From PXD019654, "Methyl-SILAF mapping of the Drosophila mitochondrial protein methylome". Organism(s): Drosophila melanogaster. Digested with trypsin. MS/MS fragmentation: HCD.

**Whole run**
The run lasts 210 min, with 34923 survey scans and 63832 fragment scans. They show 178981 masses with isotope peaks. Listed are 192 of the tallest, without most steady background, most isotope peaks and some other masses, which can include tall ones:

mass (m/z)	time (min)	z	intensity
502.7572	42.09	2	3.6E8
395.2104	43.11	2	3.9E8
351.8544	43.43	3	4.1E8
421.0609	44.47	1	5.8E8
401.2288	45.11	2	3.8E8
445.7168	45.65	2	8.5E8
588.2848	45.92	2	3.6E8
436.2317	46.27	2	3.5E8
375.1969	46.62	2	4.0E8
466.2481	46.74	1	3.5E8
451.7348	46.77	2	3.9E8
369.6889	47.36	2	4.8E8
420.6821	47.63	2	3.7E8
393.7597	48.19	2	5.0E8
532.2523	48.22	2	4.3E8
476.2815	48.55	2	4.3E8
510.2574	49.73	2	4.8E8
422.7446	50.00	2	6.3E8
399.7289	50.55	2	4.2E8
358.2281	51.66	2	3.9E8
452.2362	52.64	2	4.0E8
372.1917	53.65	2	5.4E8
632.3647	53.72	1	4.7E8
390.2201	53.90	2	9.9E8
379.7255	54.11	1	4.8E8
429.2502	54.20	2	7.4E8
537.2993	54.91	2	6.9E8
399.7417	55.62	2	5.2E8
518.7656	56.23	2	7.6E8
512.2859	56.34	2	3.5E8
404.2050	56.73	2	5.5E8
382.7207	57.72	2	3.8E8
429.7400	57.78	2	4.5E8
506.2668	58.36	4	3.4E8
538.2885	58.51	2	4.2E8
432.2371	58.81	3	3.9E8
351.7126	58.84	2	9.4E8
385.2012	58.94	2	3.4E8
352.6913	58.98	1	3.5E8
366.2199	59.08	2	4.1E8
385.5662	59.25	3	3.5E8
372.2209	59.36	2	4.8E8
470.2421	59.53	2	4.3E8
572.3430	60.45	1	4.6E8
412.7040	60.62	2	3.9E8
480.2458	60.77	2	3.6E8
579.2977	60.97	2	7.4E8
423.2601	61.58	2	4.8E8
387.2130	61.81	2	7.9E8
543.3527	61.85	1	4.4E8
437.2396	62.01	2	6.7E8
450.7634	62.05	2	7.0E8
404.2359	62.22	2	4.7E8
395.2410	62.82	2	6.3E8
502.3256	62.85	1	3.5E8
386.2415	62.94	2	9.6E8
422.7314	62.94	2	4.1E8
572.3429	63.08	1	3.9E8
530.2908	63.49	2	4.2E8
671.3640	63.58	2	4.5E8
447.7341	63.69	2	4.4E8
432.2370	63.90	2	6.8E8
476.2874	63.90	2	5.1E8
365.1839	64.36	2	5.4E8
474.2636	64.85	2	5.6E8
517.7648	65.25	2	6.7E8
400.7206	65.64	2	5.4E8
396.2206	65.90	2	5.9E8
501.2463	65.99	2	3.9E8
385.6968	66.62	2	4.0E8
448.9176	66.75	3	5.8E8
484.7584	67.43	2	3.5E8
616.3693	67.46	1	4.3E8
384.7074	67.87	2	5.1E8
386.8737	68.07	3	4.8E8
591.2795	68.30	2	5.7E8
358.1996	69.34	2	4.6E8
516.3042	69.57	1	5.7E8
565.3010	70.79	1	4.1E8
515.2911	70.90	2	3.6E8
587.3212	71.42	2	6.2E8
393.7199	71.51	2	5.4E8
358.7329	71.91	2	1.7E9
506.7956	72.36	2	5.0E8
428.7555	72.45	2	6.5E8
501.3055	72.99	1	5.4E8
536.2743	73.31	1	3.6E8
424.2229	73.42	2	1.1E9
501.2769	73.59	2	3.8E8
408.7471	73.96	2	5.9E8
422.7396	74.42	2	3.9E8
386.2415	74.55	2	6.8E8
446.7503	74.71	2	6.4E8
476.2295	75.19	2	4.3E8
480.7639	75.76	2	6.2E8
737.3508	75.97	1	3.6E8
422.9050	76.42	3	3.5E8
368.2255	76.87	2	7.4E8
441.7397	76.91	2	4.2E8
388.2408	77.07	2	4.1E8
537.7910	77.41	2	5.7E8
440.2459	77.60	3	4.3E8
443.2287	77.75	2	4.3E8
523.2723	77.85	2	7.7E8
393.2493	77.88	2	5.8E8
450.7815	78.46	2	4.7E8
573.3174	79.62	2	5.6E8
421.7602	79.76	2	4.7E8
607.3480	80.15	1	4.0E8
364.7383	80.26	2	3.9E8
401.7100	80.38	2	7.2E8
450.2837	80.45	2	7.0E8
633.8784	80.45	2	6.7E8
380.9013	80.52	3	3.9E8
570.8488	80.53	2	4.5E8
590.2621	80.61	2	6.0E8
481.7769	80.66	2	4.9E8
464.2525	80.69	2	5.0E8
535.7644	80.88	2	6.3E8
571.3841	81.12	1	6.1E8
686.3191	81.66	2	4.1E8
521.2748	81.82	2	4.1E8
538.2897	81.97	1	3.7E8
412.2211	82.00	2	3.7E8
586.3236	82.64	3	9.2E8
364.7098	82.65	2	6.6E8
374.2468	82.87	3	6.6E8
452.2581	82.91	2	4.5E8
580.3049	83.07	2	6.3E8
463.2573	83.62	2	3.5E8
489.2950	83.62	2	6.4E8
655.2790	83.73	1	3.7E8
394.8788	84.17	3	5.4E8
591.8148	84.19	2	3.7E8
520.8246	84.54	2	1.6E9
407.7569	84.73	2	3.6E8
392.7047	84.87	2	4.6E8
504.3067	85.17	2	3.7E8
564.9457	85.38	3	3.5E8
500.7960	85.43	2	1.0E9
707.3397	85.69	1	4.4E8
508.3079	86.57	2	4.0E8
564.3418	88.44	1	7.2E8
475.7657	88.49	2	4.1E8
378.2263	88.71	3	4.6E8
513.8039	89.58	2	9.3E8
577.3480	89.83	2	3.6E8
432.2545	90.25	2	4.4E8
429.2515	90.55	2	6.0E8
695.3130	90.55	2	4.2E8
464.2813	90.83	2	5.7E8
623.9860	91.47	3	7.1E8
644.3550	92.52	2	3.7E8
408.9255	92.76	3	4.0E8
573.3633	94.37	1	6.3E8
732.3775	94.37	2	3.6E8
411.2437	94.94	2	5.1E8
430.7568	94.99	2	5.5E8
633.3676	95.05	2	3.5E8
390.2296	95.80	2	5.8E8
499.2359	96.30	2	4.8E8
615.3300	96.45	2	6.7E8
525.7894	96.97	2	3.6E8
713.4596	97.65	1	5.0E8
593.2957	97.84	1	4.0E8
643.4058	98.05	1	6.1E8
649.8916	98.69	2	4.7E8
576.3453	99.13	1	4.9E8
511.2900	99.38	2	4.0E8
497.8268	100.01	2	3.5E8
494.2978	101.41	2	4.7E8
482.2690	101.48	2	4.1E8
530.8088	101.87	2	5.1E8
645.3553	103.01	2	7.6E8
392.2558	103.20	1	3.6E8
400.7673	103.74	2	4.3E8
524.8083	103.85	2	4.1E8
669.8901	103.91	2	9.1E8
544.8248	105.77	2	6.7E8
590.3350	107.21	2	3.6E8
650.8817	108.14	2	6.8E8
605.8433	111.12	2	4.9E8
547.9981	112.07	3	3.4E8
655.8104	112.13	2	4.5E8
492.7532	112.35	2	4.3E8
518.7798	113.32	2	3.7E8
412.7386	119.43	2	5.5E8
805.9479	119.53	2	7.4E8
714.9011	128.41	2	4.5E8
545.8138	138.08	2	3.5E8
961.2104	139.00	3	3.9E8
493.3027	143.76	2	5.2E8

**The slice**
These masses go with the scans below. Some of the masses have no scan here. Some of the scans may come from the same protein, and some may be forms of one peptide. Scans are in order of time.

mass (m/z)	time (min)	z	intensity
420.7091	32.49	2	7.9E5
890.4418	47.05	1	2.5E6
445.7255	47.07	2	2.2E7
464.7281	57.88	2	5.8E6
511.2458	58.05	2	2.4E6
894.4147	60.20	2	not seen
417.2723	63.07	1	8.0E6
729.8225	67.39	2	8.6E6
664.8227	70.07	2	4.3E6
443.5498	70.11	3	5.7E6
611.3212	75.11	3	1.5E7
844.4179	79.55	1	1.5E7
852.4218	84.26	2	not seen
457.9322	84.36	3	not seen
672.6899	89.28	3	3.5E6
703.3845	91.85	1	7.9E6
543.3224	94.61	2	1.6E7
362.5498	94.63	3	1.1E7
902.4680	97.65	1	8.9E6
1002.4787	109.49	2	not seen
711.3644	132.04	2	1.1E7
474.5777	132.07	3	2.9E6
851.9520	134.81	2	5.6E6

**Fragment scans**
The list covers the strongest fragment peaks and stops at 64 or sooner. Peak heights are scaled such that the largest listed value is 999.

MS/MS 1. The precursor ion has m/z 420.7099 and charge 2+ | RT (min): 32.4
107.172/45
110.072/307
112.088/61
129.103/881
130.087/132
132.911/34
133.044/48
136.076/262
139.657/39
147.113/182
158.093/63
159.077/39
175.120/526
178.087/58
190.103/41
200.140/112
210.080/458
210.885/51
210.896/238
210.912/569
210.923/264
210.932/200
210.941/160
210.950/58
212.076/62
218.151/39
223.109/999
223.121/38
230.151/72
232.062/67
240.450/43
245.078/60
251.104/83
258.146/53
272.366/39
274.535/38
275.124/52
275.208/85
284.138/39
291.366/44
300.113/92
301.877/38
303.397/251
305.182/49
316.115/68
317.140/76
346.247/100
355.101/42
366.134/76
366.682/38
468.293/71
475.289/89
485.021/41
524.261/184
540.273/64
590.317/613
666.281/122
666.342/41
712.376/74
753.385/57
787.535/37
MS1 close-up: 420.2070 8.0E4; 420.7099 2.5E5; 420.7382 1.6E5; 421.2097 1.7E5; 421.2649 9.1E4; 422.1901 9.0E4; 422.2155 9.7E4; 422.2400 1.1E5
ID: SYDEAKK
Conf.: 0.99
From: alanine transaminase (Alat, Q9VYD9)
Labelled peaks:
  129.103 y1-H2O
  130.087 y1-NH3
  136.076 Y immonium
  147.113 y1
  223.109 a2
  251.104 b2
  275.208 y2
  316.115 internal-DEA
  346.247 y3
  366.134 b3
  475.289 y4
  590.317 y5
  753.385 y6

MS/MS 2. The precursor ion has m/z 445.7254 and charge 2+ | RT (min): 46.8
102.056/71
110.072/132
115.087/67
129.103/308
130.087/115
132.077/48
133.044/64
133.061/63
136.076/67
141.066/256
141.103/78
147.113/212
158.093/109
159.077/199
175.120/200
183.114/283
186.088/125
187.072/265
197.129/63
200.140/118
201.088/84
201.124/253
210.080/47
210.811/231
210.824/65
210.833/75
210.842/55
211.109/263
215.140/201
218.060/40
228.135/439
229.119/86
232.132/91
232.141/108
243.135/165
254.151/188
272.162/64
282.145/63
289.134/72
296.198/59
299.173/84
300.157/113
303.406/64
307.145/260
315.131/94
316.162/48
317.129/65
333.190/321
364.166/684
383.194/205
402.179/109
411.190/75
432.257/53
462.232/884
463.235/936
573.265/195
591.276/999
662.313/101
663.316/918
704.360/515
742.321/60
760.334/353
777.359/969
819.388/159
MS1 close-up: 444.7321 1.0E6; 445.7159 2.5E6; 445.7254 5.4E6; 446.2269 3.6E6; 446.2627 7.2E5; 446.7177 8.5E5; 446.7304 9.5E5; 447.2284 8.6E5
ID: INAEVGC(+57.02)K
Conf.: 0.99
From: alanine transaminase (Alat, Q9VYD9)
Labelled peaks:
  102.056 E immonium
  129.103 y1-H2O
  130.087 y1-NH3
  133.044 C(cam) immonium
  147.113 y1
  200.140 a2
  211.109 b2-NH3
  228.135 b2
  282.145 b3-NH3
  289.134 y2-H2O
  299.173 b3
  300.157 internal-AEV
  307.145 y2
  315.131 internal-NAE
  317.129 internal-VGC(+57.02)
  364.166 y3
  411.190 b4-NH3
  463.235 y4
  663.316 y6
  760.334 y7-NH3
  777.359 y7

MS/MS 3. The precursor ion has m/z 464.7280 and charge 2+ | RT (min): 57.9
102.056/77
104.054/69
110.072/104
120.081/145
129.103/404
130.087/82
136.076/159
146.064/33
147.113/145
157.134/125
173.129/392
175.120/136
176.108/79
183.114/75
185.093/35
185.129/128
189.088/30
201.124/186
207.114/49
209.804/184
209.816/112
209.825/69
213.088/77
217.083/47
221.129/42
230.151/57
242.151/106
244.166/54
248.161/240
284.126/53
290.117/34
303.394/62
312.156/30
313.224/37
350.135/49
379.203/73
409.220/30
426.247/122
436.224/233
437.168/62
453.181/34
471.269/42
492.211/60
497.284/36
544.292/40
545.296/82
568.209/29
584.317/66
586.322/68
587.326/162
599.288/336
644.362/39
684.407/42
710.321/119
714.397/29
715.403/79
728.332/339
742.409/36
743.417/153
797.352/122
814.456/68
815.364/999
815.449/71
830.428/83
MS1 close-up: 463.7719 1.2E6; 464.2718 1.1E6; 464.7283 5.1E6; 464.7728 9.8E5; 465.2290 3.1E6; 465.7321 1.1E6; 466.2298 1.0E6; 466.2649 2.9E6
ID: ISEYGMTK
Conf.: 0.99
From: alanine transaminase (Alat, Q9VYD9)
Labelled peaks:
  102.056 E immonium
  104.054 M immonium
  129.103 y1-H2O
  130.087 y1-NH3
  136.076 Y immonium
  147.113 y1
  173.129 a2
  183.114 b2-H2O
  189.088 internal-SE-CO
  201.124 b2
  217.083 internal-SE
  230.151 y2-H2O
  248.161 y2
  290.117 internal-GMT
  312.156 b3-H2O
  350.135 internal-EYG
  379.203 y3
  436.224 y4
  437.168 internal-SEYG
  453.181 internal-YGMT
  599.288 y5
  710.321 y6-H2O
  728.332 y6
  797.352 y7-H2O
  815.364 y7

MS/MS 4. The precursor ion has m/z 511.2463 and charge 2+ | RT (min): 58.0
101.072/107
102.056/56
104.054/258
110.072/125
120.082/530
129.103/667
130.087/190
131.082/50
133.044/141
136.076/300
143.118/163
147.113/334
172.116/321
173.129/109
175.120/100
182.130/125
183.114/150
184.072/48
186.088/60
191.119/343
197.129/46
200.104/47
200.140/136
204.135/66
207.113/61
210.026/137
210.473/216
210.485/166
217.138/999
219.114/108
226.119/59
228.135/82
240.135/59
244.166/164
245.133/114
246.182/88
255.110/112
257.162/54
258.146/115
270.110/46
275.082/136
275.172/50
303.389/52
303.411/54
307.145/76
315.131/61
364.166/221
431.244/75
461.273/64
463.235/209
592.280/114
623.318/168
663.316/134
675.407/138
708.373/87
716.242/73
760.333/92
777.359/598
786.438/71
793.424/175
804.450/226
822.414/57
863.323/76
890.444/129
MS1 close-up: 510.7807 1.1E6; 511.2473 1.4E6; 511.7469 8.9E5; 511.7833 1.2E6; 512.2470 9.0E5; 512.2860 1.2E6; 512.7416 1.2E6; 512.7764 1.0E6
Against scan 2, this peptide measures about 131.04 Da heavier. Recurring here: that scan's y1, y2, y3, y4, y6 and y7.
ID: MINAEVGC(+57.02)K
Conf.: 0.99
From: alanine transaminase (Alat, Q9VYD9)
Labelled peaks:
  102.056 E immonium
  104.054 M immonium
  129.103 y1-H2O
  130.087 y1-NH3
  133.044 C(cam) immonium
  147.113 y1
  217.138 a2
  245.133 b2
  307.145 y2
  315.131 internal-NAE
  364.166 y3
  463.235 y4
  592.280 y5
  663.316 y6
  760.333 y7-NH3
  777.359 y7
  890.444 y8

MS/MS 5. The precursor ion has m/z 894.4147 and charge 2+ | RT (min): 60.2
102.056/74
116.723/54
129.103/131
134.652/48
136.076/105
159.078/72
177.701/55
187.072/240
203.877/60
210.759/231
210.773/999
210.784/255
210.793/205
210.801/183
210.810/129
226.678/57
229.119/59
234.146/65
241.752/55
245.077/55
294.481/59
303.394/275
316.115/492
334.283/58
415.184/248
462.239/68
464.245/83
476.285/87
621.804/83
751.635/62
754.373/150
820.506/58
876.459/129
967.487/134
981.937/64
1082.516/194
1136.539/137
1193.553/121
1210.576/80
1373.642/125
ID: ADEVYQDNVYDKNSK
Conf.: 0.99
From: alanine transaminase (Alat, Q9VYD9)
Labelled peaks:
  102.056 E immonium
  129.103 y1-H2O
  136.076 Y immonium
  159.078 a2
  187.072 b2
  234.146 y2
  316.115 b3
  415.184 b4
  476.285 y4
  754.373 y6
  967.487 y8
  1082.516 y9
  1193.553 y10-NH3
  1210.576 y10
  1373.642 y11

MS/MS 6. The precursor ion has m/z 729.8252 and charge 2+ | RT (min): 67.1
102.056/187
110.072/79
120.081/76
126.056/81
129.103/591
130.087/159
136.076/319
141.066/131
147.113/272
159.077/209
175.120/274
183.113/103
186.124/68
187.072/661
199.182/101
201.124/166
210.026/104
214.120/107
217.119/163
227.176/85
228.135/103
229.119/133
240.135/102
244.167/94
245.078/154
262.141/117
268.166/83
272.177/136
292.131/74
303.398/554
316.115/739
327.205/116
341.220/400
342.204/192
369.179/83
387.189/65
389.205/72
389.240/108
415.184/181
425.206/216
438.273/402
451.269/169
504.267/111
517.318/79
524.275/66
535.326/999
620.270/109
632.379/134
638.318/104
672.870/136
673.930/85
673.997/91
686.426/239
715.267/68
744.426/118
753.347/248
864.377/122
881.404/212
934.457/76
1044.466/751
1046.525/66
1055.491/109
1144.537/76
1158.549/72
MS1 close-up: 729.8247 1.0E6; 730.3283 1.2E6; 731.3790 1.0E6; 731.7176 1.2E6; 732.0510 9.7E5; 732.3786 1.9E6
Against scan 5, this peptide measures about 329.18 Da lighter. The peaks in common include scan 5's b2, b3 and b4. Moved by the same mass: scan 5's y6 to 425.206 (y3 here), y8 to 638.318 (y5 here), y9 to 753.347 (y6 here), y10 to 881.404 (y7 here), y11 to 1044.466 (y8 here).
ID: ADEVYQDNVYDK
Conf.: 0.99
From: alanine transaminase (Alat, Q9VYD9)
Labelled peaks:
  102.056 E immonium
  129.103 y1-H2O
  130.087 y1-NH3
  136.076 Y immonium
  147.113 y1
  159.077 a2
  187.072 b2
  262.141 y2
  316.115 b3
  387.189 a4
  415.184 b4
  425.206 y3
  524.275 y4
  638.318 y5
  753.347 y6
  864.377 y7-NH3
  881.404 y7
  1044.466 y8

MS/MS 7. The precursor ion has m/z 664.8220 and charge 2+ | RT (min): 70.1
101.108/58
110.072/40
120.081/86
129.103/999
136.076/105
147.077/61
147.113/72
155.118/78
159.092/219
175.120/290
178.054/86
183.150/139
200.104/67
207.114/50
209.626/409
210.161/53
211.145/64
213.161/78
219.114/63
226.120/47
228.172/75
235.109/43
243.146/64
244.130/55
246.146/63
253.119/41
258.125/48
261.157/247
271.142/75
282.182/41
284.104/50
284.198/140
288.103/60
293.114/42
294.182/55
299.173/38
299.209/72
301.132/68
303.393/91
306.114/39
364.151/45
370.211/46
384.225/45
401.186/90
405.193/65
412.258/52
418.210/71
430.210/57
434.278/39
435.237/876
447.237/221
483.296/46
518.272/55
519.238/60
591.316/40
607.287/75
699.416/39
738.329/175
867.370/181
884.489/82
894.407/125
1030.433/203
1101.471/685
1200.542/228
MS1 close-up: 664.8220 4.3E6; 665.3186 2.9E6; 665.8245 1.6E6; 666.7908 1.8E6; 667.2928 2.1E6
ID: KVAYEMGDPYR
Conf.: 0.99
From: alanine transaminase (Alat, Q9VYD9)
Labelled peaks:
  101.108 a1
  136.076 Y immonium
  175.120 y1
  207.114 internal-AY-CO
  210.161 b2-H2O
  211.145 b2-NH3
  228.172 b2
  235.109 internal-AY
  282.182 b3-NH3
  293.114 internal-YE
  299.209 b3
  364.151 internal-AYE
  418.210 y3-NH3
  435.237 y3
  591.316 b5
  607.287 y5
  738.329 y6
  867.370 y7
  894.407 b8
  1030.433 y8
  1101.471 y9
  1200.542 y10

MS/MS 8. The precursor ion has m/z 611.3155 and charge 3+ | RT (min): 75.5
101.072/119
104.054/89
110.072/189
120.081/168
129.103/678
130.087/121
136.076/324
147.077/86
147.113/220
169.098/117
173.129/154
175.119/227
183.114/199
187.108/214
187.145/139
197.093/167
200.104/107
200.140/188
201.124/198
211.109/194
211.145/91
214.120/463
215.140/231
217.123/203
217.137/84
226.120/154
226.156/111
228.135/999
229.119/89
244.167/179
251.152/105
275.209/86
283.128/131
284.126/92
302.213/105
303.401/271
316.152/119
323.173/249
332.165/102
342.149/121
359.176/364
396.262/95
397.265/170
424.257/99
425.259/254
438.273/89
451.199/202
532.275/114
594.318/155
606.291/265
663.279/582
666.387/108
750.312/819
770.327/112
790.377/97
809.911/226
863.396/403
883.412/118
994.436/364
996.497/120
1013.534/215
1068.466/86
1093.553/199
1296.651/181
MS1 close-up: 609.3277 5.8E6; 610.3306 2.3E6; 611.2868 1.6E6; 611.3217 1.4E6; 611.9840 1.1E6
ID: VNPPQPGEPSYDLYKK
Conf.: 0.90
From: alanine transaminase (Alat, Q9VYD9)
Labelled peaks:
  101.072 Q immonium
  129.103 y1-H2O
  130.087 y1-NH3
  136.076 Y immonium
  147.113 y1
  197.093 b2-NH3
  214.120 b2
  275.209 y2
  438.273 y3
  666.387 y5
  809.911 y14 2+
  1013.534 y8
  1296.651 y11

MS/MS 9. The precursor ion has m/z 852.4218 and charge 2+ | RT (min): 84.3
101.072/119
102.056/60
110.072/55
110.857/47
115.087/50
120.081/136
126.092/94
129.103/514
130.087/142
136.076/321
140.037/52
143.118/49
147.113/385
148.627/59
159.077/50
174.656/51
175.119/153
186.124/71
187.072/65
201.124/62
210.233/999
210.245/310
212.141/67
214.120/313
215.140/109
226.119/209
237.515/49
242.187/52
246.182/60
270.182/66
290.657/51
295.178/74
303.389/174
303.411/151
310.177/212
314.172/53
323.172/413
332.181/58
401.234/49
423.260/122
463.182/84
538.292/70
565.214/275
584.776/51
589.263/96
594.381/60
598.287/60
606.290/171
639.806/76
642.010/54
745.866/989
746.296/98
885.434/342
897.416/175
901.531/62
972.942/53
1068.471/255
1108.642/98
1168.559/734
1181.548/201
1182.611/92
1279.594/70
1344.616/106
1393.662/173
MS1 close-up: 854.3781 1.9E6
Compared with scan 8, this peptide measures about 128.10 Da lighter. Recurring here: scan 8's b2 and y1. Moved by the same mass, divided by the ion's charge: scan 8's y3 to 310.177 (y2 here), y5 to 538.292 (y4 here), y8 to 885.434 (y7 here), y11 to 1168.559 (y10 here), y14 2+ to 745.866 (y13 2+ here).
ID: VNPPQPGEPSYDLYK
Conf.: 0.99
From: alanine transaminase (Alat, Q9VYD9)
Labelled peaks:
  101.072 Q immonium
  102.056 E immonium
  129.103 y1-H2O
  130.087 y1-NH3
  136.076 Y immonium
  147.113 y1
  186.124 a2
  214.120 b2
  310.177 y2
  323.172 internal-PPQ
  423.260 y3
  463.182 internal-PSYD
  538.292 y4
  584.776 y10 2+
  606.290 internal-PPQPGE
  639.806 y11-H2O 2+
  745.866 y13 2+
  885.434 y7
  1168.559 y10
  1279.594 y11-NH3
  1393.662 y12

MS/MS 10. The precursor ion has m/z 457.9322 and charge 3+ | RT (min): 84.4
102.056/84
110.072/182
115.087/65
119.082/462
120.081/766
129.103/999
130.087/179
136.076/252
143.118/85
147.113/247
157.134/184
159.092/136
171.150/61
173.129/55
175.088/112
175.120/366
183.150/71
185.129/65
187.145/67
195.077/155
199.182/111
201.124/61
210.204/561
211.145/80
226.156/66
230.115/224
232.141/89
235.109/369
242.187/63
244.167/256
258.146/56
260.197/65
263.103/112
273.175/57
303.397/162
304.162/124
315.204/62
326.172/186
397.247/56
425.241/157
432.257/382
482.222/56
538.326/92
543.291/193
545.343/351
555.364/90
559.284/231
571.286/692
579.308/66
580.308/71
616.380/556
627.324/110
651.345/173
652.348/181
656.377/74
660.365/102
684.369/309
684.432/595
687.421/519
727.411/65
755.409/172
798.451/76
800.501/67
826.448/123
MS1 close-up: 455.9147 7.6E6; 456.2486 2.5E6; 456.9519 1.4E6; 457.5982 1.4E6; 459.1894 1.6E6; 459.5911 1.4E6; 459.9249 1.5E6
ID: ERDGILAALKER via the M+1 peak
Conf.: 0.99
From: alanine transaminase (Alat, Q9VYD9)
Labelled peaks:
  102.056 a1
  175.120 y1
  273.175 y4 2+
  304.162 y2
  432.257 y3
  543.291 a5
  545.343 y4
  571.286 b5
  616.380 y5
  656.377 a6
  684.369 b6
  687.421 y6
  727.411 a7
  755.409 b7
  798.451 a8
  800.501 y7
  826.448 b8

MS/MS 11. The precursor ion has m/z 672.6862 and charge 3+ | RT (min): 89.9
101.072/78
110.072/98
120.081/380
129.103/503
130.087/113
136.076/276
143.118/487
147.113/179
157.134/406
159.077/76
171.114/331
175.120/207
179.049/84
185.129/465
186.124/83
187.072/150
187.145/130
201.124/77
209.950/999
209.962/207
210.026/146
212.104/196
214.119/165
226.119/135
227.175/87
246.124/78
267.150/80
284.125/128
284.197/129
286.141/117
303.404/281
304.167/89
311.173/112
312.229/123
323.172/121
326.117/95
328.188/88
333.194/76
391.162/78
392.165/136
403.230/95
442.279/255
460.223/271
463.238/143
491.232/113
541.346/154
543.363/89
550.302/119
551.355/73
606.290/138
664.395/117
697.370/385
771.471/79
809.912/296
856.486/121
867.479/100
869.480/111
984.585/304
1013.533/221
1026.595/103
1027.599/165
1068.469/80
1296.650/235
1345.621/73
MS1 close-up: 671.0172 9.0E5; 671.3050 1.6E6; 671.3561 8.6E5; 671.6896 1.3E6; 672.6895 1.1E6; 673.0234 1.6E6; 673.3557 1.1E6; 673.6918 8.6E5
Relative to scan 8, the neutral mass is about 184.11 Da heavier. The peaks in common include scan 8's y1, y8, y11 and y14 2+.
ID: ALVNPPQPGEPSYDLYKK
Conf.: 0.90
From: alanine transaminase (Alat, Q9VYD9)
Labelled peaks:
  101.072 Q immonium
  129.103 y1-H2O
  130.087 y1-NH3
  136.076 Y immonium
  147.113 y1
  157.134 a2
  185.129 b2
  284.125 internal-PGE
  284.197 b3
  311.173 internal-VNP
  323.172 internal-PPQ
  551.355 y4
  606.290 internal-PPQPGE
  809.912 y14 2+
  1013.533 y8
  1296.650 y11

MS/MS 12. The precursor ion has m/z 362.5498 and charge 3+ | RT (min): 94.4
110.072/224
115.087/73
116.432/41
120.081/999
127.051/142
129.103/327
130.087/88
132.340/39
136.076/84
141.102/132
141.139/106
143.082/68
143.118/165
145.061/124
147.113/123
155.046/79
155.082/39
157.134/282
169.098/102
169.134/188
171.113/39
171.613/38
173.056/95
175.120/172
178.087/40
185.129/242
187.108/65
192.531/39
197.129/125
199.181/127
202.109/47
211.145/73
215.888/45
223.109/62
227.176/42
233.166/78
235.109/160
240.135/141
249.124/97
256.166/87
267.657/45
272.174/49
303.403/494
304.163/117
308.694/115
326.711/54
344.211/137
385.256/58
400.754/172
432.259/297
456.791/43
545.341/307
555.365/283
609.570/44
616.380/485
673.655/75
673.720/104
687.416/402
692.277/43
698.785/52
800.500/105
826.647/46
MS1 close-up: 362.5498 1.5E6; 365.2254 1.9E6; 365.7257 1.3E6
ID: DGILAALKER
Conf.: 0.99
From: alanine transaminase (Alat, Q9VYD9)
Labelled peaks:
  145.061 a2
  155.046 b2-H2O
  173.056 b2
  175.120 y1
  256.166 internal-LAA
  304.163 y2
  308.694 y5 2+
  344.211 y6 2+
  400.754 y7 2+
  432.259 y3
  545.341 y4
  616.380 y5
  687.416 y6
  800.500 y7

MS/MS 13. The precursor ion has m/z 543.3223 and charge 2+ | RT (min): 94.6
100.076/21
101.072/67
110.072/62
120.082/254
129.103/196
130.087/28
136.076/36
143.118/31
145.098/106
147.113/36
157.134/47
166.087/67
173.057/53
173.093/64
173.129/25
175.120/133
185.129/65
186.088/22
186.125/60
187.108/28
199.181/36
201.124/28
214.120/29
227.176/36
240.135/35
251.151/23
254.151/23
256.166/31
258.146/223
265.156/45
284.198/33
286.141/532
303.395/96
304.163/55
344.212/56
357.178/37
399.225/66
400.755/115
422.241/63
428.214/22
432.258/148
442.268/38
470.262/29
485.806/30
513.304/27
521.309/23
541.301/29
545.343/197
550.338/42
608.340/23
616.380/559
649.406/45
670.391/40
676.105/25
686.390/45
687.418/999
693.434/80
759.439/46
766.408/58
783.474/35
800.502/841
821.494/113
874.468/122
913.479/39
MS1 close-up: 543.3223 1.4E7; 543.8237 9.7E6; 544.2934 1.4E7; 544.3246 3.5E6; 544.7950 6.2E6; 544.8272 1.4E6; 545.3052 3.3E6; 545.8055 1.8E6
Same neutral mass as scan 12, in a different charge state and at about the same time. Recurring here: that scan's y2, y3, y4, y5, y6, y6 2+, y7 and y7 2+.
ID: DGILAALKER
Conf.: 0.99
From: alanine transaminase (Alat, Q9VYD9)
Labelled peaks:
  157.134 internal-LA-CO
  173.057 b2
  175.120 y1
  185.129 internal-LA
  199.181 internal-IL-CO
  227.176 internal-IL
  256.166 internal-LAA
  258.146 a3
  284.198 internal-GIL
  286.141 b3
  304.163 y2
  344.212 y6 2+
  399.225 b4
  400.755 y7 2+
  432.258 y3
  442.268 a5
  470.262 b5
  485.806 y9 2+
  513.304 a6
  541.301 b6
  545.343 y4
  616.380 y5
  670.391 y6-NH3
  687.418 y6
  783.474 y7-NH3
  800.502 y7

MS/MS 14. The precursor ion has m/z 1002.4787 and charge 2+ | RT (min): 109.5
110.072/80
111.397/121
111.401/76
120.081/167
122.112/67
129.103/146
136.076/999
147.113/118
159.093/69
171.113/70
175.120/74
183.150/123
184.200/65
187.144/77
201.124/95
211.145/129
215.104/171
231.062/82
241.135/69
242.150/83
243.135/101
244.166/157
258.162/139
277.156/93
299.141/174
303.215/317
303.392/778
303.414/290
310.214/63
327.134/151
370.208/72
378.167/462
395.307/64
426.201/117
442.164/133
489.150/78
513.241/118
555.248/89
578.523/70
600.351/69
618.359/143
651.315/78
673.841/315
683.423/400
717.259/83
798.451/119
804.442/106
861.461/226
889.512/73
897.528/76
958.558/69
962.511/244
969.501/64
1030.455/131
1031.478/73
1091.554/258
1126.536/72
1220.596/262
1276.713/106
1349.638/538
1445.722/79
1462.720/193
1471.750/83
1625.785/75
ID: VDYYLEEETGWSLDRK via the M+1 peak
Conf.: 0.99
From: alanine transaminase (Alat, Q9VYD9)
Labelled peaks:
  129.103 y1-H2O
  136.076 Y immonium
  147.113 y1
  159.093 W immonium
  201.124 internal-SL
  215.104 b2
  243.135 internal-LE
  277.156 internal-YL
  299.141 internal-YY-CO
  303.215 y2
  327.134 internal-YY
  378.167 b3
  442.164 internal-DYY
  555.248 internal-DYYL
  600.351 y5-H2O
  618.359 y5
  804.442 y6
  861.461 y7
  962.511 y8
  1091.554 y9
  1220.596 y10
  1349.638 y11
  1462.720 y12
  1625.785 y13

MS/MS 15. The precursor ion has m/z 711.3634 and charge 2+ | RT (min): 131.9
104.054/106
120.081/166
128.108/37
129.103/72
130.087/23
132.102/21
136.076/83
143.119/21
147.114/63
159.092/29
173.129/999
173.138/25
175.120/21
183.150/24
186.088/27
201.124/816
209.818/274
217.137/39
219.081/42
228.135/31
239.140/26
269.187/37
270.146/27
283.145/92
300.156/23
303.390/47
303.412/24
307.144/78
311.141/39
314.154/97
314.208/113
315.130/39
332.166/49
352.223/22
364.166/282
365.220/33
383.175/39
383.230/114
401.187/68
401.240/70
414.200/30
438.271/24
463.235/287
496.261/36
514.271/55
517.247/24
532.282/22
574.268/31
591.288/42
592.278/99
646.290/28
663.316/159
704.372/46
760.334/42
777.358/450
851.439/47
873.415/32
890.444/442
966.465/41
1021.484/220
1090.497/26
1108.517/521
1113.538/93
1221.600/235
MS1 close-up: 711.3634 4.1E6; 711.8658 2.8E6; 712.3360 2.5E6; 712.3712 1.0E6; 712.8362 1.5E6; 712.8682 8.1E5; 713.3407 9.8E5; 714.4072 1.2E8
Against scan 4, this peptide measures about 400.23 Da heavier. Recurring here: scan 4's y1, y2, y3, y4, y5, y6, y7 and y8.
ID: SILSMINAEVGC(+57.02)K
Conf.: 0.99
From: alanine transaminase (Alat, Q9VYD9)
Labelled peaks:
  104.054 M immonium
  129.103 y1-H2O
  130.087 y1-NH3
  147.114 y1
  173.129 a2
  186.088 internal-NA
  201.124 b2
  219.081 internal-SM
  228.135 internal-IN
  300.156 internal-AEV
  307.144 y2
  314.154 internal-LSM-H2O
  314.208 b3
  315.130 internal-NAE
  332.166 internal-LSM
  364.166 y3
  383.230 b4-H2O
  401.240 b4
  414.200 internal-NAEV
  463.235 y4
  514.271 b5-H2O
  532.282 b5
  574.268 y5-H2O
  592.278 y5
  646.290 y6-NH3
  663.316 y6
  760.334 y7-NH3
  777.358 y7
  873.415 y8-NH3
  890.444 y8
  1021.484 y9
  1090.497 y10-H2O
  1108.517 y10
  1221.600 y11
Probably co-isolated: FYFDFLNQSSR [z=2] - y1 175.120, b2 311.141, y5 591.288, y6 704.372, y7 851.439, y8 966.465, y9 1113.538

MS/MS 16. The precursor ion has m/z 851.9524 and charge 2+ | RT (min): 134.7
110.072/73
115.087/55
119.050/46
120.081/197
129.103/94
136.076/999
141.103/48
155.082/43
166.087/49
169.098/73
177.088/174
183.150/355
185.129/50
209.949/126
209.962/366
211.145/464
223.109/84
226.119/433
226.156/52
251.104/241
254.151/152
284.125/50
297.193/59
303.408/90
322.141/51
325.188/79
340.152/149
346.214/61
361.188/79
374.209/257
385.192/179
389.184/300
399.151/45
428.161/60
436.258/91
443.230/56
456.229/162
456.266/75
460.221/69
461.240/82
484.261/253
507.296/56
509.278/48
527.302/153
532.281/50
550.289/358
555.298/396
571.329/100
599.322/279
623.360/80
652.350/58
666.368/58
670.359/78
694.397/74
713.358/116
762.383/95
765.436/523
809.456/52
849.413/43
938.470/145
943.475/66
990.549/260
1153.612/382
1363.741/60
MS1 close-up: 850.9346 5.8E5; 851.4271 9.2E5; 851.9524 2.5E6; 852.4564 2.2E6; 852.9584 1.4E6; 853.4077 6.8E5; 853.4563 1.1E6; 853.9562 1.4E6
ID: APGVMVPIPQYPLYSA
Conf.: 0.99
From: alanine transaminase (Alat, Q9VYD9)
Labelled peaks:
  136.076 Y immonium
  141.103 a2
  155.082 internal-PG
  169.098 b2
  177.088 y2
  183.150 internal-PI-CO
  211.145 internal-PI
  223.109 internal-YS-CO
  226.119 b3
  251.104 internal-YS
  254.151 internal-PGV
  297.193 a4
  322.141 y3-H2O
  325.188 b4
  340.152 y3
  374.209 internal-YPL
  385.192 internal-PGVM
  389.184 internal-PQY
  436.258 internal-PIPQ
  456.229 b5
  461.240 internal-PLYS
  484.261 internal-PGVMV
  527.302 a6
  532.281 y5-H2O
  550.289 y5
  555.298 b6
  599.322 internal-PIPQY
  652.350 b7
  713.358 y6
  762.383 internal-PQYPLY
  765.436 b8
  938.470 y8
  990.549 b10
  1153.612 b11
  1363.741 b13

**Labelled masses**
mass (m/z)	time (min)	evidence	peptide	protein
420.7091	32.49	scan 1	SYDEAKK	Alat
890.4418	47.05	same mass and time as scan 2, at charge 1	INAEVGC(+57.02)K	Alat
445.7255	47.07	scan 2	INAEVGC(+57.02)K	Alat
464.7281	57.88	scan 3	ISEYGMTK	Alat
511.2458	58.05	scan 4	MINAEVGC(+57.02)K	Alat
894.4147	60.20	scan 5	ADEVYQDNVYDKNSK	Alat
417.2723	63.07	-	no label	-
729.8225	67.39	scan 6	ADEVYQDNVYDK	Alat
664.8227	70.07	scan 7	KVAYEMGDPYR	Alat
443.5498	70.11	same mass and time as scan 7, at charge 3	KVAYEMGDPYR	Alat
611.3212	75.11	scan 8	VNPPQPGEPSYDLYKK	Alat
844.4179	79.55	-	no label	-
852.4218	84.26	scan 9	VNPPQPGEPSYDLYK	Alat
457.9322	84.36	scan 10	ERDGILAALKER via the M+1 peak	Alat
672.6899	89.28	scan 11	ALVNPPQPGEPSYDLYKK	Alat
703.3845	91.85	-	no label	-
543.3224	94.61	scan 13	DGILAALKER	Alat
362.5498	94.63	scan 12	DGILAALKER	Alat
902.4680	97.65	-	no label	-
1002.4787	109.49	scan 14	VDYYLEEETGWSLDRK via the M+1 peak	Alat
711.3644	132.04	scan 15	SILSMINAEVGC(+57.02)K	Alat
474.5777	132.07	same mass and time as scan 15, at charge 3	SILSMINAEVGC(+57.02)K	Alat
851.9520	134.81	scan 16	APGVMVPIPQYPLYSA	Alat

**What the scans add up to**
- Scans 1, 2, 3, 4, 5, 6, 7, 8, 9, 10, 11, 12, 13, 14, 15 and 16: 15 peptides of alanine transaminase (Alat, Q9VYD9). These scans cover residues 246-274, 276-299, 304-310, 351-365, 371-381 and 439-468 of its 575 residues.